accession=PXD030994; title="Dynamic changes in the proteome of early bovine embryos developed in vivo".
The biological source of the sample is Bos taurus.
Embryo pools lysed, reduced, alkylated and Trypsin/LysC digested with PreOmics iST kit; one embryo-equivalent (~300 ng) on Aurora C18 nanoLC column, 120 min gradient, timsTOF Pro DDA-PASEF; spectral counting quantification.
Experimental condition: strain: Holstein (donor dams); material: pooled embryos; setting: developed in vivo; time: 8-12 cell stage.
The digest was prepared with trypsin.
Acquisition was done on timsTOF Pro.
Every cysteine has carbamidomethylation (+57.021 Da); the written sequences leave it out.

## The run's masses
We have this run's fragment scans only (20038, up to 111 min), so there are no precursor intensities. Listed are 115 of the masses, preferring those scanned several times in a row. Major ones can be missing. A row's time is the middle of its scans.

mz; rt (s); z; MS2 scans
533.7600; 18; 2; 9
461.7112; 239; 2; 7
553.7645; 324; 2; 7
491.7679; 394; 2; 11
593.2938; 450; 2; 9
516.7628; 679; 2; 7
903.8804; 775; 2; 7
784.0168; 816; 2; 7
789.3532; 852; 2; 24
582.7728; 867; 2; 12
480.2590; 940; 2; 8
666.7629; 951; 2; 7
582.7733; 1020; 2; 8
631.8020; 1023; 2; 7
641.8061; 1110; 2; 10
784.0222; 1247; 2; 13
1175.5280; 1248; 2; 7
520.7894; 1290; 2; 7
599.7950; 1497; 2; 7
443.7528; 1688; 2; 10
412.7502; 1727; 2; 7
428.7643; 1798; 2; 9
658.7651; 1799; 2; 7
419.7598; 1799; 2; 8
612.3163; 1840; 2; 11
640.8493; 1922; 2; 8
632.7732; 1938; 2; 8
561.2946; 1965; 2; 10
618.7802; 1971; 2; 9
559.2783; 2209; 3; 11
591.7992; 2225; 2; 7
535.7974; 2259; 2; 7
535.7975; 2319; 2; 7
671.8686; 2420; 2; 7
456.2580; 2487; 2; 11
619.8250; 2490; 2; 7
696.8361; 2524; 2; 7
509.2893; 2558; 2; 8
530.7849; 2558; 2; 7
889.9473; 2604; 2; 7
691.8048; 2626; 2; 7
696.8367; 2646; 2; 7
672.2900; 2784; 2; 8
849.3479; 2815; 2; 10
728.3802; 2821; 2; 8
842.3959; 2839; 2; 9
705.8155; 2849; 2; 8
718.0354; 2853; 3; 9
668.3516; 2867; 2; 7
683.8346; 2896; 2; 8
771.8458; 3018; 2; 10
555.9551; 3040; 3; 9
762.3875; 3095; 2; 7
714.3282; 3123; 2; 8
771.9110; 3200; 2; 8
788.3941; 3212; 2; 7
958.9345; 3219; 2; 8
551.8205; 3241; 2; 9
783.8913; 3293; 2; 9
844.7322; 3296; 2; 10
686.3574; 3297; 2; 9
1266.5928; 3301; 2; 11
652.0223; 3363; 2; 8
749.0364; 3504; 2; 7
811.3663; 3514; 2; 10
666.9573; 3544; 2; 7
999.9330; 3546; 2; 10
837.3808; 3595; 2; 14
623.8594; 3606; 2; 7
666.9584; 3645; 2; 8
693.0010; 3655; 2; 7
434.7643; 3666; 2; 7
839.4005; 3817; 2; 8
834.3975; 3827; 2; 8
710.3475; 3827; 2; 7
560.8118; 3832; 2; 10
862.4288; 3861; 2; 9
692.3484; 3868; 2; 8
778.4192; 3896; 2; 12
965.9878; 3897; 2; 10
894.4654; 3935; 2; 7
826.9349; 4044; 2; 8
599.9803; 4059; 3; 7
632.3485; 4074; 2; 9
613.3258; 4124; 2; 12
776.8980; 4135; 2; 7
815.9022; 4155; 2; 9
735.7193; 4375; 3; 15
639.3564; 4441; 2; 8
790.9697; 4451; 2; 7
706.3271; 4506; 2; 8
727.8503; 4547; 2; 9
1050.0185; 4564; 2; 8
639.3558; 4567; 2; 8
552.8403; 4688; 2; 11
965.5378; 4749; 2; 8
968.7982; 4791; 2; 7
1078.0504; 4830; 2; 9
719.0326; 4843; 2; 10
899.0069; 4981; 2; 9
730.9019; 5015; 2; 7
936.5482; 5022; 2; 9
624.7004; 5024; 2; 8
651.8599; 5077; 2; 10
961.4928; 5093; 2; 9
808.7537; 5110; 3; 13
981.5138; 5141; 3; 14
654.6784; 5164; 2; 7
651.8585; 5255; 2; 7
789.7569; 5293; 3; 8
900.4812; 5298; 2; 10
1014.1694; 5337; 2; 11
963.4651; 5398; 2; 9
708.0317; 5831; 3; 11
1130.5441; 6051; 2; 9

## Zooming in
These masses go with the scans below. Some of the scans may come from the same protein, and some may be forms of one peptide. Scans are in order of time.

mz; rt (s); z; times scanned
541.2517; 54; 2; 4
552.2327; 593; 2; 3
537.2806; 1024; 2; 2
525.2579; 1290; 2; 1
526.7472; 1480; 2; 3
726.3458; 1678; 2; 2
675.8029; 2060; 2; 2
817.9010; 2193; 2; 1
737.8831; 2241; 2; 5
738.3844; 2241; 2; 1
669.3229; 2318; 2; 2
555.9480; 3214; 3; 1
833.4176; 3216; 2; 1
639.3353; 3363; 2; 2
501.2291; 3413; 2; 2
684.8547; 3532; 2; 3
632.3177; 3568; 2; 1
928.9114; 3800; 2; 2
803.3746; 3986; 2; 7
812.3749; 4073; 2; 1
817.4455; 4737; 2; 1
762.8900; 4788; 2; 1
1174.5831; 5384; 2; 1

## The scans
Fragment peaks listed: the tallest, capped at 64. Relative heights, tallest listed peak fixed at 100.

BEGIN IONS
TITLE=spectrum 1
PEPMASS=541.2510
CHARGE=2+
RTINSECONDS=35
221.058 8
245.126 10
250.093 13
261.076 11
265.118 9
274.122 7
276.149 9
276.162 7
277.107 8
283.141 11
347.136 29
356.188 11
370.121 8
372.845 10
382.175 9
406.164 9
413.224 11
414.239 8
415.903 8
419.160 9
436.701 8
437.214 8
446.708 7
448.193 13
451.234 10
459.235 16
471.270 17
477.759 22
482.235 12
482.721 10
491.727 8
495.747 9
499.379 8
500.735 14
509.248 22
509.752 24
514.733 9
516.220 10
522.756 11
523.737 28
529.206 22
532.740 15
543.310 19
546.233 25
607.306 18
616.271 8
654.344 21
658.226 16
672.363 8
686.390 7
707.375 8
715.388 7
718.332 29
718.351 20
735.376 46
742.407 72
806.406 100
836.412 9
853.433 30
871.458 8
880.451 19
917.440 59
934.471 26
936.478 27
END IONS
What each peak is: 283.141 [b3-CH4SO]; 347.136 [b3]; 482.235 [b5-CH4SO]; 529.206 [b5-NH3]; 532.740 [parent-NH3 2+]; 543.310 [y5-CH4SO]; 546.233 [b5]; 607.306 [y5]; 718.351 [y6-NH3]; 735.376 [y6]; 742.407 [y7-CH4SO]; 806.406 [y7]; 917.440 [y8-NH3]; 934.471 [y8]
Suggested sequence: M(+15.99)QAQAM(+15.99)IEK, probability 99%

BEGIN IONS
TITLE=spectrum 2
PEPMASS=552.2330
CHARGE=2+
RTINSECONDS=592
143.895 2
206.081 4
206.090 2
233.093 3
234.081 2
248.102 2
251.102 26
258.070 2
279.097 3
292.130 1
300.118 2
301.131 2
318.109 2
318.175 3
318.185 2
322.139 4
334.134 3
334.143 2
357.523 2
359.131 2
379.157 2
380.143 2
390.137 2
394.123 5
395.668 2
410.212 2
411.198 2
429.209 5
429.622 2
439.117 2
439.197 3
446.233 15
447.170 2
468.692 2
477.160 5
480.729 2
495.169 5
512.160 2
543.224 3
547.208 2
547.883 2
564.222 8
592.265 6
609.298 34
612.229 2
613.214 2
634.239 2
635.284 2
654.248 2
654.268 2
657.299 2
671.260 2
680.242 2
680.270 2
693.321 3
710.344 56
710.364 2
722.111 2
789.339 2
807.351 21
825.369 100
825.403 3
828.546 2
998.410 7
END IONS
What each peak is: 251.102 [a2]; 279.097 [b2]; 292.130 [int(YQ)]; 318.175 [y3]; 380.143 [int(YDT)]; 394.123 [b3]; 429.209 [y4-NH3]; 446.233 [y4]; 477.160 [b4-H2O]; 495.169 [b4]; 543.224 [parent-H2O 2+]; 592.265 [y5-NH3]; 609.298 [y5]; 693.321 [y6-NH3]; 710.344 [y6]; 807.351 [y7-H2O]; 825.369 [y7]
Suggested sequence: DYDTYQGNK, probability 99%

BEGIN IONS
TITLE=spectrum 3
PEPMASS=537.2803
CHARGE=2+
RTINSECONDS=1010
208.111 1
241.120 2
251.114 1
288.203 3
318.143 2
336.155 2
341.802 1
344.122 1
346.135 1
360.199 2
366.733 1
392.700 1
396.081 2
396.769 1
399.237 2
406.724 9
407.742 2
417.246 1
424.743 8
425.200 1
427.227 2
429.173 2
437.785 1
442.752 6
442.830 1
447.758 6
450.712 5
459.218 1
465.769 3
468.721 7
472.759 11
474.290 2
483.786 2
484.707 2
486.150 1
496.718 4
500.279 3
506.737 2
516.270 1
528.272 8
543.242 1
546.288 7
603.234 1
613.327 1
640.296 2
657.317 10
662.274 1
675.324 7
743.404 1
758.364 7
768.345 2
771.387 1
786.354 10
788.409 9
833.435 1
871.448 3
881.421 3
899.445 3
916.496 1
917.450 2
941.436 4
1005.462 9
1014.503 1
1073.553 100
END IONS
What each peak is: 288.203 [y2]; 399.237 [y3-H2O]; 417.246 [y3]; 472.759 [y7 2+]; 500.279 [a4]; 528.272 [b4]; 546.288 [y4]; 640.296 [b5-NH3]; 657.317 [b5]; 758.364 [a6]; 768.345 [b6-H2O]; 771.387 [y6-NH3]; 786.354 [b6]; 788.409 [y6]; 871.448 [a7]; 881.421 [b7-H2O]; 899.445 [b7]; 1073.553 [parent]
Suggested sequence: ERELEEIR, probability 50% / ERLEEELR, probability 40%
More than one sequence is compatible with the scan.

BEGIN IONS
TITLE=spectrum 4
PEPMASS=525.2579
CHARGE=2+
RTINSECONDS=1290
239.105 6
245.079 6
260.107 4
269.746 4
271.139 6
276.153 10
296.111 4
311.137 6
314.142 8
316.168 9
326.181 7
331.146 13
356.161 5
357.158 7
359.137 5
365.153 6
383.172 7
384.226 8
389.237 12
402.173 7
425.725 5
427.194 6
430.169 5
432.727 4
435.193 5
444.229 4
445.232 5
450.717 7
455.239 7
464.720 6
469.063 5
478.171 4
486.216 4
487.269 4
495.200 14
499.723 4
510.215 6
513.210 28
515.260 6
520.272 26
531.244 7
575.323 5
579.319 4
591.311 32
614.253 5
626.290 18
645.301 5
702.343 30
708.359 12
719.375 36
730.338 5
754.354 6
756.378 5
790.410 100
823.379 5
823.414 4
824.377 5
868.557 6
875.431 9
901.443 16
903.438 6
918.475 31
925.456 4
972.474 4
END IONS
What each peak is: 260.107 [b2]; 271.139 [int(AQA)]; 276.153 [y2]; 316.168 [int(AMI)]; 331.146 [b3]; 389.237 [y3]; 444.229 [int(QAMI)]; 513.210 [b5-NH3]; 520.272 [y4]; 591.311 [y5]; 702.343 [y6-NH3]; 719.375 [y6]; 790.410 [y7]; 901.443 [y8-NH3]; 918.475 [y8]
Suggested sequence: MQAQAMIEK, probability 99%

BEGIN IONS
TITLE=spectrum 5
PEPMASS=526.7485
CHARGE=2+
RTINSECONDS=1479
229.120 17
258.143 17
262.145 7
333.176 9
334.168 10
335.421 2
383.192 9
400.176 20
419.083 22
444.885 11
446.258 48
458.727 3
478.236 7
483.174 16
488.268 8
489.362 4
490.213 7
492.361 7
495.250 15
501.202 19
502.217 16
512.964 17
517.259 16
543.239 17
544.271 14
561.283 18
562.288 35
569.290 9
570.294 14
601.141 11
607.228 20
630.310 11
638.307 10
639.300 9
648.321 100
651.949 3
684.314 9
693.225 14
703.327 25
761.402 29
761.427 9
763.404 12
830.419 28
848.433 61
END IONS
What each peak is: 229.120 [int(DL)]; 262.145 [y2]; 333.176 [y3]; 446.258 [y4]; 543.239 [b6-CH4SO]; 544.271 [y5-NH3]; 561.283 [y5]; 607.228 [b6]; 630.310 [y6-H2O]; 648.321 [y6]; 761.402 [y7]; 830.419 [y8-H2O]; 848.433 [y8]
Suggested sequence: GM(+15.99)SISDLADK, probability 99%

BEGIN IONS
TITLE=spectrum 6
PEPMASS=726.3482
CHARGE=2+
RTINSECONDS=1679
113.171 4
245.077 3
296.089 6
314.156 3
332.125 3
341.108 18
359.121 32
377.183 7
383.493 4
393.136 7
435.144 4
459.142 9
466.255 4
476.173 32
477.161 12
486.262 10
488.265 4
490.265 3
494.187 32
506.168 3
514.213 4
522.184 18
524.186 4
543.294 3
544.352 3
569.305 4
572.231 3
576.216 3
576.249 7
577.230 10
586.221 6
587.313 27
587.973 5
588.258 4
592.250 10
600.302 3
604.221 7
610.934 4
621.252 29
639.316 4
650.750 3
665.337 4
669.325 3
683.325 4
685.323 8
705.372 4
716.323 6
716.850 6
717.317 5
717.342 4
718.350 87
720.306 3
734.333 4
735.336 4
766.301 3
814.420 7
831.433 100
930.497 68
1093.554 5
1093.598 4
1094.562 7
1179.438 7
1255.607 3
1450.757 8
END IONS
What each peak is: 245.077 [b2]; 341.108 [b3-H2O]; 359.121 [b3]; 377.183 [int(NYV)]; 393.136 [int(DNY)]; 486.262 [y4]; 490.265 [int(NYVI)]; 494.187 [a4]; 522.184 [b4]; 569.305 [y5-H2O]; 587.313 [y5]; 604.221 [b5-NH3]; 621.252 [b5]; 716.323 [b6-H2O]; 717.317 [b6-NH3]; 717.342 [parent-H2O 2+]; 718.350 [y6]; 734.333 [b6]; 814.420 [y7-NH3]; 831.433 [y7]; 930.497 [y8]; 1093.554 [y9]
Suggested sequence: EDNYVIMTTTHK, probability 99%

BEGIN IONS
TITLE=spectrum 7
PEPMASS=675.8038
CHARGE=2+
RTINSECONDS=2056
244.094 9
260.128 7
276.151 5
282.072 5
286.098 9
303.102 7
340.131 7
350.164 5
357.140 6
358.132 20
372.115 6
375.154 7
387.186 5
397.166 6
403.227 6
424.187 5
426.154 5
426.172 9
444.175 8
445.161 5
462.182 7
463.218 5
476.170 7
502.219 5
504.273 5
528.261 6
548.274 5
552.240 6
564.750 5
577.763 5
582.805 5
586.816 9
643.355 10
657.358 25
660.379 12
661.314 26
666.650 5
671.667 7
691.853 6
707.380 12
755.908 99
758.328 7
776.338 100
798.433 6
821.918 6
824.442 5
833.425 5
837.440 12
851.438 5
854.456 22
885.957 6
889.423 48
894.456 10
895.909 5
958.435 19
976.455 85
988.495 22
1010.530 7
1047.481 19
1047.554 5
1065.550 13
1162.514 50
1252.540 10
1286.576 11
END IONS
What each peak is: 286.098 [b3-H2O]; 357.140 [b4-H2O]; 375.154 [b4]; 387.186 [int(DASL)]; 403.227 [y3]; 444.175 [b5-H2O]; 462.182 [b5]; 661.314 [y5]; 758.328 [y6-H2O]; 776.338 [y6]; 889.423 [y7]; 958.435 [y8-H2O]; 976.455 [y8]; 1047.481 [y9]; 1162.514 [y10]
Suggested sequence: STDASLDEELDR, probability 99%

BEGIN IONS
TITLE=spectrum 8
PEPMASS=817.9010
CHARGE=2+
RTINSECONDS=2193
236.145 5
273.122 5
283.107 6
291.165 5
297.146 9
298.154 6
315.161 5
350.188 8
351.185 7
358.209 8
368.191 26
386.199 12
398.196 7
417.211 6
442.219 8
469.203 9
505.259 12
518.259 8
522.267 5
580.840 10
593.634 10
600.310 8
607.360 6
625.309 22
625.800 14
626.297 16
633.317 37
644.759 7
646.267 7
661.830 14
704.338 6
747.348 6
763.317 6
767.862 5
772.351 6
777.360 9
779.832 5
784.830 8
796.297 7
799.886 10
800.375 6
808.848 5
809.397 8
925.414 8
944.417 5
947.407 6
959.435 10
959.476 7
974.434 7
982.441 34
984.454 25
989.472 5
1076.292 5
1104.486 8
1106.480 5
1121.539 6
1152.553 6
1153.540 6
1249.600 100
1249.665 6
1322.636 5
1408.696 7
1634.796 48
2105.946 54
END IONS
What each peak is: 291.165 [y3]; 315.161 [b3]; 358.209 [a4]; 368.191 [b4-H2O]; 386.199 [b4]; 505.259 [y5]; 625.309 [y12 2+]; 633.317 [y6]; 704.338 [y14 2+]; 925.414 [y8]; 982.441 [y9]; 1152.553 [y11]; 1249.600 [y12]; 1634.796 [parent]
Suggested sequence: LNSAPVAGYEQDVGSK, probability 99%

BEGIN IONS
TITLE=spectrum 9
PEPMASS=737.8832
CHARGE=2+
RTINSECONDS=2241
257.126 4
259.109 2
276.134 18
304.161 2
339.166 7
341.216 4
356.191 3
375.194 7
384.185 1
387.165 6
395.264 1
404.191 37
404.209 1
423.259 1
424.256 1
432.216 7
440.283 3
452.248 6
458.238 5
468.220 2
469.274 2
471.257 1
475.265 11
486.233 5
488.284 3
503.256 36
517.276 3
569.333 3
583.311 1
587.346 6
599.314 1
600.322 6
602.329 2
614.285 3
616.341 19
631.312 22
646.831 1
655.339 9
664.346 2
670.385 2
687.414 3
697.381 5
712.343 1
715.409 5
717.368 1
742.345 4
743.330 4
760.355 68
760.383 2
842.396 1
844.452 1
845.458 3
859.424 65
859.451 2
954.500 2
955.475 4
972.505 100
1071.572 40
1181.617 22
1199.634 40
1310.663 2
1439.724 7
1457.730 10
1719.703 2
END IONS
What each peak is: 259.109 [b2-NH3]; 276.134 [b2]; 304.161 [y2]; 341.216 [int(QVL)]; 356.191 [int(QQV)]; 387.165 [b3-NH3]; 404.191 [b3]; 432.216 [y3]; 440.283 [int(QVLV)]; 469.274 [int(QQVL)]; 475.265 [a4]; 486.233 [b4-NH3]; 503.256 [b4]; 599.314 [b5-NH3]; 600.322 [y10 2+]; 614.285 [y5-NH3]; 616.341 [b5]; 631.312 [y5]; 655.339 [y11-H2O 2+]; 664.346 [y11 2+]; 687.414 [a6]; 715.409 [b6]; 742.345 [y6-H2O]; 743.330 [y6-NH3]; 760.355 [y6]; 842.396 [y7-NH3]; 844.452 [b7]; 859.424 [y7]; 954.500 [b8-H2O]; 955.475 [b8-NH3]; 972.505 [b8]; 1071.572 [y9]; 1181.617 [y10-H2O]; 1199.634 [y10]; 1310.663 [y11-NH3]
Suggested sequence: FQQVLVEQAQER, probability 99%

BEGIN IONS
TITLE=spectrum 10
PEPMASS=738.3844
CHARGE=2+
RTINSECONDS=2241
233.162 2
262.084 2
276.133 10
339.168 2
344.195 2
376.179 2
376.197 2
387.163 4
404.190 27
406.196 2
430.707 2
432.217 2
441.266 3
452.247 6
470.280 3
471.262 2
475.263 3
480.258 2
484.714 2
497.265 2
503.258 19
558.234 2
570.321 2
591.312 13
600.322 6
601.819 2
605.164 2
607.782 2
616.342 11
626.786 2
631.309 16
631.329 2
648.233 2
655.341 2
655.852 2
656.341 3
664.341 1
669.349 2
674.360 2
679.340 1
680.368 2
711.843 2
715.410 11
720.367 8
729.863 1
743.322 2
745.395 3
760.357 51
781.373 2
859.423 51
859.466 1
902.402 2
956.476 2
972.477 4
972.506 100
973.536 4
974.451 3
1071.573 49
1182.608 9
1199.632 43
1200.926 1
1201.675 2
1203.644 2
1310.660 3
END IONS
What each peak is: 276.133 [b2]; 376.197 [a3]; 387.163 [b3-NH3]; 404.190 [b3]; 432.217 [y3]; 441.266 [int(VLVE)]; 475.263 [a4]; 503.258 [b4]; 591.312 [y10-H2O 2+]; 600.322 [y10 2+]; 616.342 [b5]; 631.309 [y5]; 655.341 [y11-H2O 2+]; 715.410 [b6]; 743.322 [y6-NH3]; 760.357 [y6]; 859.423 [y7]; 972.506 [b8]; 1071.573 [y9]; 1182.608 [y10-NH3]; 1199.632 [y10]; 1310.660 [y11-NH3]
Suggested sequence: FQQVLVEQAQER picked at isotope +1, probability 90%

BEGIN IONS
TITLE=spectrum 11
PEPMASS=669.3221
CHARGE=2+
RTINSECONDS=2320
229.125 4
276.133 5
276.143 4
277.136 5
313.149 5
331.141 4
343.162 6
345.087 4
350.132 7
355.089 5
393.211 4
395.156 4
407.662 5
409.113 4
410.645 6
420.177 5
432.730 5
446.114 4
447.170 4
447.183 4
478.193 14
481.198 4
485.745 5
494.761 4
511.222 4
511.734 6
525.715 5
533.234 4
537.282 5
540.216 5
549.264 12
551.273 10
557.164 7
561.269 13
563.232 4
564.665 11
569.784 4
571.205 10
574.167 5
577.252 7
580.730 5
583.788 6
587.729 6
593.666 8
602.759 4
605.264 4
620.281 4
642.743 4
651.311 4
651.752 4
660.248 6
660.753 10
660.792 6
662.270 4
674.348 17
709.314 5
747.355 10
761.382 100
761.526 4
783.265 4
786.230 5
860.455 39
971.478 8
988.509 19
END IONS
What each peak is: 276.133 [int(FQ)]; 350.132 [b3]; 478.193 [b4]; 485.745 [y9-H2O 2+]; 494.761 [y9 2+]; 549.264 [a5]; 561.269 [y5]; 577.252 [b5]; 674.348 [y6]; 761.382 [y7]; 860.455 [y8]; 971.478 [y9-NH3]; 988.509 [y9]
Suggested sequence: SDFQVSLNNASR, probability 90%

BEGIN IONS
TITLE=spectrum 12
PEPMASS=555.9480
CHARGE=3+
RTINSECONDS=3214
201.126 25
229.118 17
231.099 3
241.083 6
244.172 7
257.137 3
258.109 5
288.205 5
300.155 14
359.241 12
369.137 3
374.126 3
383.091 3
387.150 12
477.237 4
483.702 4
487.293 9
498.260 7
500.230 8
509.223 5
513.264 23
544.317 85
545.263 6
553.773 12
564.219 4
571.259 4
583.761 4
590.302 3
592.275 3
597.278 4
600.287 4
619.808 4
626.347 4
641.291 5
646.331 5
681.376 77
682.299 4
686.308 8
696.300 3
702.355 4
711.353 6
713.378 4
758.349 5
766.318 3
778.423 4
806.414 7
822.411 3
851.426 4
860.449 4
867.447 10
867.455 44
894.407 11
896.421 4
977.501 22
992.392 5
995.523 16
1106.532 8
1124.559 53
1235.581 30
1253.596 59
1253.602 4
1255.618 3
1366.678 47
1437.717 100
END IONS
What each peak is: 201.126 [a2]; 229.118 [b2]; 258.109 [int(EQ)]; 288.205 [y2]; 300.155 [b3]; 359.241 [y3]; 369.137 [int(EEQ-H2O)]; 387.150 [int(EEQ)]; 487.293 [y4]; 498.260 [y8 2+]; 509.223 [int(QWHG)]; 544.317 [y5]; 553.773 [y9-H2O 2+]; 681.376 [y6]; 867.455 [y7]; 995.523 [y8]; 1106.532 [y9-H2O]; 1124.559 [y9]; 1235.581 [y10-H2O]; 1253.602 [y10]; 1366.678 [y11]; 1437.717 [y12]
Suggested sequence: DLALEEQWHGQAIR, probability 99%
Another precursor seems to contribute: VTGHNSPLFSLPGDPK/3 at m/z 555.95, with 513.264 [y5]; 626.347 [y6]; 713.378 [y7]; 806.414 [b8]; 860.449 [y8]

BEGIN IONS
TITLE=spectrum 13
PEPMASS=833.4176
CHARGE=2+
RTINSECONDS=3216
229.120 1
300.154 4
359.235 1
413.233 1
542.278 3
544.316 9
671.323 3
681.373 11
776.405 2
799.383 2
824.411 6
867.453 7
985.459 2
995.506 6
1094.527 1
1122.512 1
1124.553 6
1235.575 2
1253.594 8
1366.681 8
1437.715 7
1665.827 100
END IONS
Same neutral mass as scan 12, at another charge and at about the same time. Recurring here: that scan's y5, y6, y7, y8, y9, y10, y11 and y12.
What each peak is: 229.120 [b2]; 300.154 [b3]; 359.235 [y3]; 413.233 [b4]; 542.278 [b5]; 544.316 [y5]; 671.323 [b6]; 681.373 [y6]; 799.383 [b7]; 824.411 [parent-H2O 2+]; 867.453 [y7]; 985.459 [b8]; 995.506 [y8]; 1094.527 [a9]; 1122.512 [b9]; 1124.553 [y9]; 1235.575 [y10-H2O]; 1253.594 [y10]; 1366.681 [y11]; 1437.715 [y12]; 1665.827 [parent]
Suggested sequence: DLALEEQWHGQAIR, probability 99%

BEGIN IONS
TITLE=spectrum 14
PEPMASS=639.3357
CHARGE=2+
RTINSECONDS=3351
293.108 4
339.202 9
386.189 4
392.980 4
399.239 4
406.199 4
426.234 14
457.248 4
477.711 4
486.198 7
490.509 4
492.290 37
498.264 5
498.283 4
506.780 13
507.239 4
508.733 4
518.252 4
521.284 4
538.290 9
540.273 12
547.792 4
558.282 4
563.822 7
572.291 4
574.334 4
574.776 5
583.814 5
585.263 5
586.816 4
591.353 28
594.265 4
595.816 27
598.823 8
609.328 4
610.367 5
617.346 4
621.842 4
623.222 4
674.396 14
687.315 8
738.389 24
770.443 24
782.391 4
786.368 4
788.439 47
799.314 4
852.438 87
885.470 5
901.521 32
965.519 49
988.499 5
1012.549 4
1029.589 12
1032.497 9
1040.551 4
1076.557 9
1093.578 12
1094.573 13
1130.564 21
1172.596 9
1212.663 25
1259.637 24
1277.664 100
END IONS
What each peak is: 339.202 [int(PQL)]; 426.234 [b4]; 492.290 [y4]; 540.273 [b5]; 563.822 [y10-CH4SO 2+]; 574.334 [y5-NH3]; 591.353 [y5]; 595.816 [y10 2+]; 674.396 [y6-CH4SO]; 687.315 [b6]; 738.389 [y6]; 786.368 [b7]; 788.439 [y7-CH4SO]; 852.438 [y7]; 901.521 [y8-CH4SO]; 965.519 [y8]; 1076.557 [y9-NH3]; 1093.578 [y9]; 1094.573 [y9 iso1]; 1277.664 [parent]
Suggested sequence: SPQLNM(+15.99)VGLFR, probability 99%

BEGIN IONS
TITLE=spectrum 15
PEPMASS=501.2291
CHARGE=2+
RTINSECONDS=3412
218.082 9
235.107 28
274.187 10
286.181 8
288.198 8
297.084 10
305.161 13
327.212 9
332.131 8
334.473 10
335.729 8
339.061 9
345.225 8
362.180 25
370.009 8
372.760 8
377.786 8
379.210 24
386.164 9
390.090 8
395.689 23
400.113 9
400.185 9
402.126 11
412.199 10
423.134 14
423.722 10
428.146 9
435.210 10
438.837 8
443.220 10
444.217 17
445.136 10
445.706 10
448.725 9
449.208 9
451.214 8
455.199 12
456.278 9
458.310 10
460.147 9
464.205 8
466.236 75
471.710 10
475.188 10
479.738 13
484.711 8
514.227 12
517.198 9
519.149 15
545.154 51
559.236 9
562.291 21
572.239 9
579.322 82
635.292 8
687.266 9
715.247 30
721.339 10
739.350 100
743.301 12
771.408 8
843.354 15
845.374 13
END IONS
What each peak is: 235.107 [a2]; 305.161 [y2-NH3]; 362.180 [y3-NH3]; 379.210 [y3]; 423.134 [b3]; 435.210 [y7-NH3 2+]; 449.208 [y4-NH3]; 466.236 [y4]; 562.291 [y5-NH3]; 579.322 [y5]; 721.339 [y6-H2O]; 739.350 [y6]
Suggested sequence: DFCISGFR, probability 98%

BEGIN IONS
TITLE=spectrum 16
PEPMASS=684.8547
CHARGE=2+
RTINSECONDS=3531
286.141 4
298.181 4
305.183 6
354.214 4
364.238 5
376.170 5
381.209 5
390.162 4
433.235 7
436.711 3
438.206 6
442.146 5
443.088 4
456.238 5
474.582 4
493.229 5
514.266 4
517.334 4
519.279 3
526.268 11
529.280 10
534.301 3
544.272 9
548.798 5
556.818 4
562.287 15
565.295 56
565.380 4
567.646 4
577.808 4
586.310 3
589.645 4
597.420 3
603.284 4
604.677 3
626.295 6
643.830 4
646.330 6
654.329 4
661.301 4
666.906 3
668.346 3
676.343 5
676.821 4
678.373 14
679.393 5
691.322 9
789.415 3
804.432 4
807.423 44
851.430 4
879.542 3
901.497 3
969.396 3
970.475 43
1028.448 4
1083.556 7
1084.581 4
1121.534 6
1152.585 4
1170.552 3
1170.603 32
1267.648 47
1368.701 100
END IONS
What each peak is: 286.141 [b3]; 305.183 [y3]; 381.209 [b4-H2O]; 493.229 [int(SLYE)]; 519.279 [int(LYEL)]; 544.272 [b5-H2O]; 562.287 [b5]; 565.295 [y5]; 676.343 [parent-NH3 2+]; 678.373 [y6]; 691.322 [b6]; 789.415 [y7-H2O]; 807.423 [y7]; 970.475 [y8]; 1083.556 [y9]; 1121.534 [b10]; 1152.585 [y10-H2O]; 1170.603 [y10]; 1267.648 [y11]; 1368.701 [parent]
Suggested sequence: TPSLYELPYGTK, probability 99%

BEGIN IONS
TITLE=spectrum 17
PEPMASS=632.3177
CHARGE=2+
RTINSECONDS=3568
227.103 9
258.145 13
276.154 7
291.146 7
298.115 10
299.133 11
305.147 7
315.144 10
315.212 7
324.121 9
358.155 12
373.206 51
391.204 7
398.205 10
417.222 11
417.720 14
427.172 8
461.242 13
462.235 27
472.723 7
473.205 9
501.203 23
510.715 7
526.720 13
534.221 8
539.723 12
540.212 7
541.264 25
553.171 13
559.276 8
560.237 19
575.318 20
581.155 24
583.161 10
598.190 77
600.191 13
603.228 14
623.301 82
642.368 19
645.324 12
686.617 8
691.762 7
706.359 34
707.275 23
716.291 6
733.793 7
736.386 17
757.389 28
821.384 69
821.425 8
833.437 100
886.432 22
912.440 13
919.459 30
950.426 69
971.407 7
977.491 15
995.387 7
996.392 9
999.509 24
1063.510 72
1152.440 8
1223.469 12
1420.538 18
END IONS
What each peak is: 462.235 [y4]; 575.318 [y5]; 706.359 [y6]; 757.389 [y7-CH4SO]; 821.384 [y7]; 886.432 [y8-CH4SO]; 950.426 [y8]; 999.509 [y9-CH4SO]; 1063.510 [y9]
Suggested sequence: TVIEDMLAM(+15.99)PK, probability 99%

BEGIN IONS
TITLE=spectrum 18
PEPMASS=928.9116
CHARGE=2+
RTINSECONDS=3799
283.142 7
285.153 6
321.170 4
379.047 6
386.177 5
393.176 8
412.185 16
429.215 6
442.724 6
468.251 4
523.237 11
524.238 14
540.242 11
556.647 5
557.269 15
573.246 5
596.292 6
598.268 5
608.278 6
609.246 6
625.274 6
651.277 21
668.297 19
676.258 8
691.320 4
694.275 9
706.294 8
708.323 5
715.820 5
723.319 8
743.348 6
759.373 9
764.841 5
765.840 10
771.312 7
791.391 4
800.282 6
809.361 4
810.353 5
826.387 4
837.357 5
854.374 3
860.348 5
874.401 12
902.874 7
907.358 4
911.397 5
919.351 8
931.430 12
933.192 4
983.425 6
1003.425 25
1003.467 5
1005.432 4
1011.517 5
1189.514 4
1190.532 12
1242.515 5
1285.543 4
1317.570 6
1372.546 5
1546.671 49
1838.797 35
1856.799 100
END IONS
What each peak is: 283.142 [a2]; 393.176 [int(YTQ)]; 412.185 [b3]; 468.251 [y4]; 540.242 [b4]; 651.277 [b5-NH3]; 668.297 [b5]; 723.319 [y11 2+]; 759.373 [y6]; 764.841 [y12-H2O 2+]; 826.387 [a6]; 837.357 [b6-NH3]; 854.374 [b6]; 874.401 [y7]; 983.425 [b7]; 1003.425 [y8]; 1189.514 [y9]; 1317.570 [y10]; 1372.546 [b10-NH3]; 1546.671 [y12]; 1856.799 [parent]
Suggested sequence: FYTQQWEDYQFSSK, probability 99%

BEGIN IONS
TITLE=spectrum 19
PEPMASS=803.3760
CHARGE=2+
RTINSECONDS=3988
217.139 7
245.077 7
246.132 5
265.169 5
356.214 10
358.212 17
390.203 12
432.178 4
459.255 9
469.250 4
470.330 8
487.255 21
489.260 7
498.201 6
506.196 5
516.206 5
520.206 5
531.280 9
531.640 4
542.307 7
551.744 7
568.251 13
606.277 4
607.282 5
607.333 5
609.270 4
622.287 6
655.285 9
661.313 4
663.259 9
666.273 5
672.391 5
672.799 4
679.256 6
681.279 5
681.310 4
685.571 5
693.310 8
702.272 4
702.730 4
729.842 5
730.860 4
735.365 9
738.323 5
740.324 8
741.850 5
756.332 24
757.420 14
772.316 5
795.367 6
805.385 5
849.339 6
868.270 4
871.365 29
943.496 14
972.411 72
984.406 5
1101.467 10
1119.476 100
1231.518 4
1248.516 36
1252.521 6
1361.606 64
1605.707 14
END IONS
What each peak is: 217.139 [a2]; 356.214 [int(LLE)]; 358.212 [b3]; 469.250 [b4-H2O]; 487.255 [b4]; 568.251 [y4]; 655.285 [y5]; 672.799 [y11-NH3 2+]; 681.310 [y11 2+]; 735.365 [b6]; 738.323 [y6-H2O]; 756.332 [y6]; 871.365 [y7]; 972.411 [y8]; 1101.467 [y9-H2O]; 1119.476 [y9]; 1231.518 [y10-NH3]; 1248.516 [y10]; 1361.606 [y11]
Suggested sequence: MLLEFTDTSYEEK, probability 90%

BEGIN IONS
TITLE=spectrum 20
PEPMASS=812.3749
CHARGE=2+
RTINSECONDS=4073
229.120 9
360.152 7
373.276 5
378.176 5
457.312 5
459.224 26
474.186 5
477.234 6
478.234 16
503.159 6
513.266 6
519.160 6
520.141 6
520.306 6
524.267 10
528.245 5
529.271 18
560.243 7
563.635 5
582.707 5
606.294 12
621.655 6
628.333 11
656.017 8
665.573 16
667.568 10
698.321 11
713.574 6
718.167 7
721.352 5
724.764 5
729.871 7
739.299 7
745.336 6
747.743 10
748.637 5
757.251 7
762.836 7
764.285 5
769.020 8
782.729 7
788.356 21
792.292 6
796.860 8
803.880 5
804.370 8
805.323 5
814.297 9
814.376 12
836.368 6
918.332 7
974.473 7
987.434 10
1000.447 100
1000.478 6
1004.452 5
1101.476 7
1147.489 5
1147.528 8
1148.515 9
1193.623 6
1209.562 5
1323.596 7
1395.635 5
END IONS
What each peak is: 229.120 [b2]; 360.152 [int(FPD)]; 459.224 [b4-H2O]; 477.234 [b4]; 529.271 [y5]; 606.294 [b5-H2O]; 628.333 [y6]; 698.321 [y12 2+]; 721.352 [b6]; 762.836 [y13 2+]; 836.368 [b7]; 1000.447 [y9]; 1147.528 [y10]; 1395.635 [y12]
Suggested sequence: VEFTFPDCVPEGAR, probability 99%

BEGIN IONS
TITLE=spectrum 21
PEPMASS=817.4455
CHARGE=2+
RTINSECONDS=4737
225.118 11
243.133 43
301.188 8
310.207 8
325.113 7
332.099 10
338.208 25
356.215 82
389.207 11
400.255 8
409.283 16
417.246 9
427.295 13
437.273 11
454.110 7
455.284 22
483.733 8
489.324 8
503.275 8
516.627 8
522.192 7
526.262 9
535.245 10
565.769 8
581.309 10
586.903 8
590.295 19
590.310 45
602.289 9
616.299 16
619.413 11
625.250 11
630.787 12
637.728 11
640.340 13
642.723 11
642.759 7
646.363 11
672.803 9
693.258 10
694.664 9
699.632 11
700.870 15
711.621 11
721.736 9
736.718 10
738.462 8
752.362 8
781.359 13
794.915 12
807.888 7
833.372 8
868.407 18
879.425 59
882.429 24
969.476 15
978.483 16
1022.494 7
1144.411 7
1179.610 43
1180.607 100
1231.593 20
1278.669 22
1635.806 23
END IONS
What each peak is: 243.133 [b2]; 301.188 [y3]; 338.208 [b3-H2O]; 356.215 [b3]; 400.255 [y4]; 437.273 [b4-H2O]; 455.284 [b4]; 581.309 [y11-H2O 2+]; 590.310 [y11 2+]; 868.407 [y8]; 969.476 [y9]; 1179.610 [y11]; 1278.669 [y12]
Suggested sequence: ELLVPLTSSMYVPGK, probability 99%

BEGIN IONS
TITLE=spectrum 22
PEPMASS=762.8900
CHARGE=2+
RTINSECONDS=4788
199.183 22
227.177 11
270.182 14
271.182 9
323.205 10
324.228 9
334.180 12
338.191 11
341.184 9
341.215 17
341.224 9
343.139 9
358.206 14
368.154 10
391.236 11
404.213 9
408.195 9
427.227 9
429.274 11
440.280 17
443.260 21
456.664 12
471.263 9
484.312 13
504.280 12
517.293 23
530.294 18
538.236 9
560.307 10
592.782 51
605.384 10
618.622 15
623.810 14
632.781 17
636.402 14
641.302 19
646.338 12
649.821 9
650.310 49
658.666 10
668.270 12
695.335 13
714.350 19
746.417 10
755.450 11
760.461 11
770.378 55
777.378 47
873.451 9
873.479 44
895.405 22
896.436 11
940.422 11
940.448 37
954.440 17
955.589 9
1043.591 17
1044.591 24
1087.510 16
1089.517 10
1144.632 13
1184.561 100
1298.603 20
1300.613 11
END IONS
What each peak is: 199.183 [a2]; 227.177 [b2]; 323.205 [b3-H2O]; 341.215 [b3]; 404.213 [y4]; 517.293 [y5]; 592.782 [y10 2+]; 646.338 [y6]; 668.270 [int(PFYME)]; 777.378 [y7]; 940.448 [y8]; 1087.510 [y9]; 1184.561 [y10]; 1298.603 [y11]
Suggested sequence: ILNPFYMEIAADK, probability 99%

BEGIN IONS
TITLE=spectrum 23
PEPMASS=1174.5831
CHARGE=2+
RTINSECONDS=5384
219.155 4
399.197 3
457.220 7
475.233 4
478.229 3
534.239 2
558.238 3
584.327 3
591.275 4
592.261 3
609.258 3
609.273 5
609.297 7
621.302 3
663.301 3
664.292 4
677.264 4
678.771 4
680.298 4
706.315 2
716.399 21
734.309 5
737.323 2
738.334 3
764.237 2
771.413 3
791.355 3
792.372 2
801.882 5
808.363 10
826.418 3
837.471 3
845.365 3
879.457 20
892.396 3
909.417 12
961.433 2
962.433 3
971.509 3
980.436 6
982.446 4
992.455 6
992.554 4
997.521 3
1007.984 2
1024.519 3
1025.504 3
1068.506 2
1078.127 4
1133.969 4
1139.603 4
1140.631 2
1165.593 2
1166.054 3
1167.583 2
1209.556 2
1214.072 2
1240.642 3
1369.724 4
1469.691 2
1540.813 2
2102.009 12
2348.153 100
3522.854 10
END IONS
What each peak is: 478.229 [b5]; 609.273 [b6]; 680.298 [b7]; 716.399 [y6]; 737.323 [b8]; 808.363 [b9]; 826.418 [y15-NH3 2+]; 879.457 [y7]; 909.417 [b10]; 962.433 [b11-H2O]; 980.436 [b11]; 992.554 [y8]; 1007.984 [y19 2+]; 1139.603 [y9]; 1165.593 [parent-H2O 2+]; 1166.054 [parent-NH3 2+]; 1209.556 [b13]; 1240.642 [y10]; 1469.691 [b15]; 1540.813 [y13]; 2102.009 [y20]; 2348.153 [parent]
Suggested sequence: FVSGSMAGATAQTFIYPMEVLK, probability 99%

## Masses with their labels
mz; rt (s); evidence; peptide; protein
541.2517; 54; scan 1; M(+15.99)QAQAM(+15.99)IEK; SLC25A24
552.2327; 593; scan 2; DYDTYQGNK; ACCSL
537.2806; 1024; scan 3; ERELEEIR (only a guess); -
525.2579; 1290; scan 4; MQAQAMIEK; SLC25A24
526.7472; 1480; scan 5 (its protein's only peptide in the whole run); GM(+15.99)SISDLADK; IMMT (rests on one peptide)
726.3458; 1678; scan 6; EDNYVIMTTTHK; ERLEC1
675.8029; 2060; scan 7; STDASLDEELDR; STOML2
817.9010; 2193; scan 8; LNSAPVAGYEQDVGSK; ST3GAL4
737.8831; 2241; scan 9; FQQVLVEQAQER; ACCSL
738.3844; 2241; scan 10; FQQVLVEQAQER picked at isotope +1; ACCSL
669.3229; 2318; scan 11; SDFQVSLNNASR; CTNND1
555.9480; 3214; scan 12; DLALEEQWHGQAIR; ACCSL
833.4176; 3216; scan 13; DLALEEQWHGQAIR; ACCSL
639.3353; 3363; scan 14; SPQLNM(+15.99)VGLFR; SLC25A24
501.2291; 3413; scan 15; DFCISGFR; ACCSL
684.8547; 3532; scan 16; TPSLYELPYGTK; ST3GAL4
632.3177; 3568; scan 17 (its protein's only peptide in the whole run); TVIEDMLAM(+15.99)PK; GAS1 (rests on one peptide)
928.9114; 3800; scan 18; FYTQQWEDYQFSSK; Cullin-1 (A0AAA9TP30)
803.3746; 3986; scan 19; MLLEFTDTSYEEK; GSTM3
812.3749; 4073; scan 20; VEFTFPDCVPEGAR; AURKA
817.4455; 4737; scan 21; ELLVPLTSSMYVPGK; PFDN5
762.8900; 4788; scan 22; ILNPFYMEIAADK; ST3GAL4
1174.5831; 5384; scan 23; FVSGSMAGATAQTFIYPMEVLK; SLC25A24

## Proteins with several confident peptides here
- Scans 1, 4, 14 and 23: 3 peptides of Mitochondrial adenyl nucleotide antiporter SLC25A24 (SLC25A24, A5PJZ1). These scans cover residues 292-313 and 413-432 of its 477 residues.
- Scans 2, 9, 10, 12, 13 and 15: 4 peptides of 1-aminocyclopropane-1-carboxylate synthase homolog (inactive) like (ACCSL, A0AAA9T1J8). These scans cover residues 188-201, 289-297, 533-540 and 683-694 of its 723 residues.
- Scans 8, 16 and 22: 3 peptides of CMP-N-acetylneuraminate-beta-galactosamide-alpha-2,3-sialyltransferase 4 (ST3GAL4, A0AAA9TT54). These scans cover residues 172-183, 239-254 and 323-335 of its 425 residues.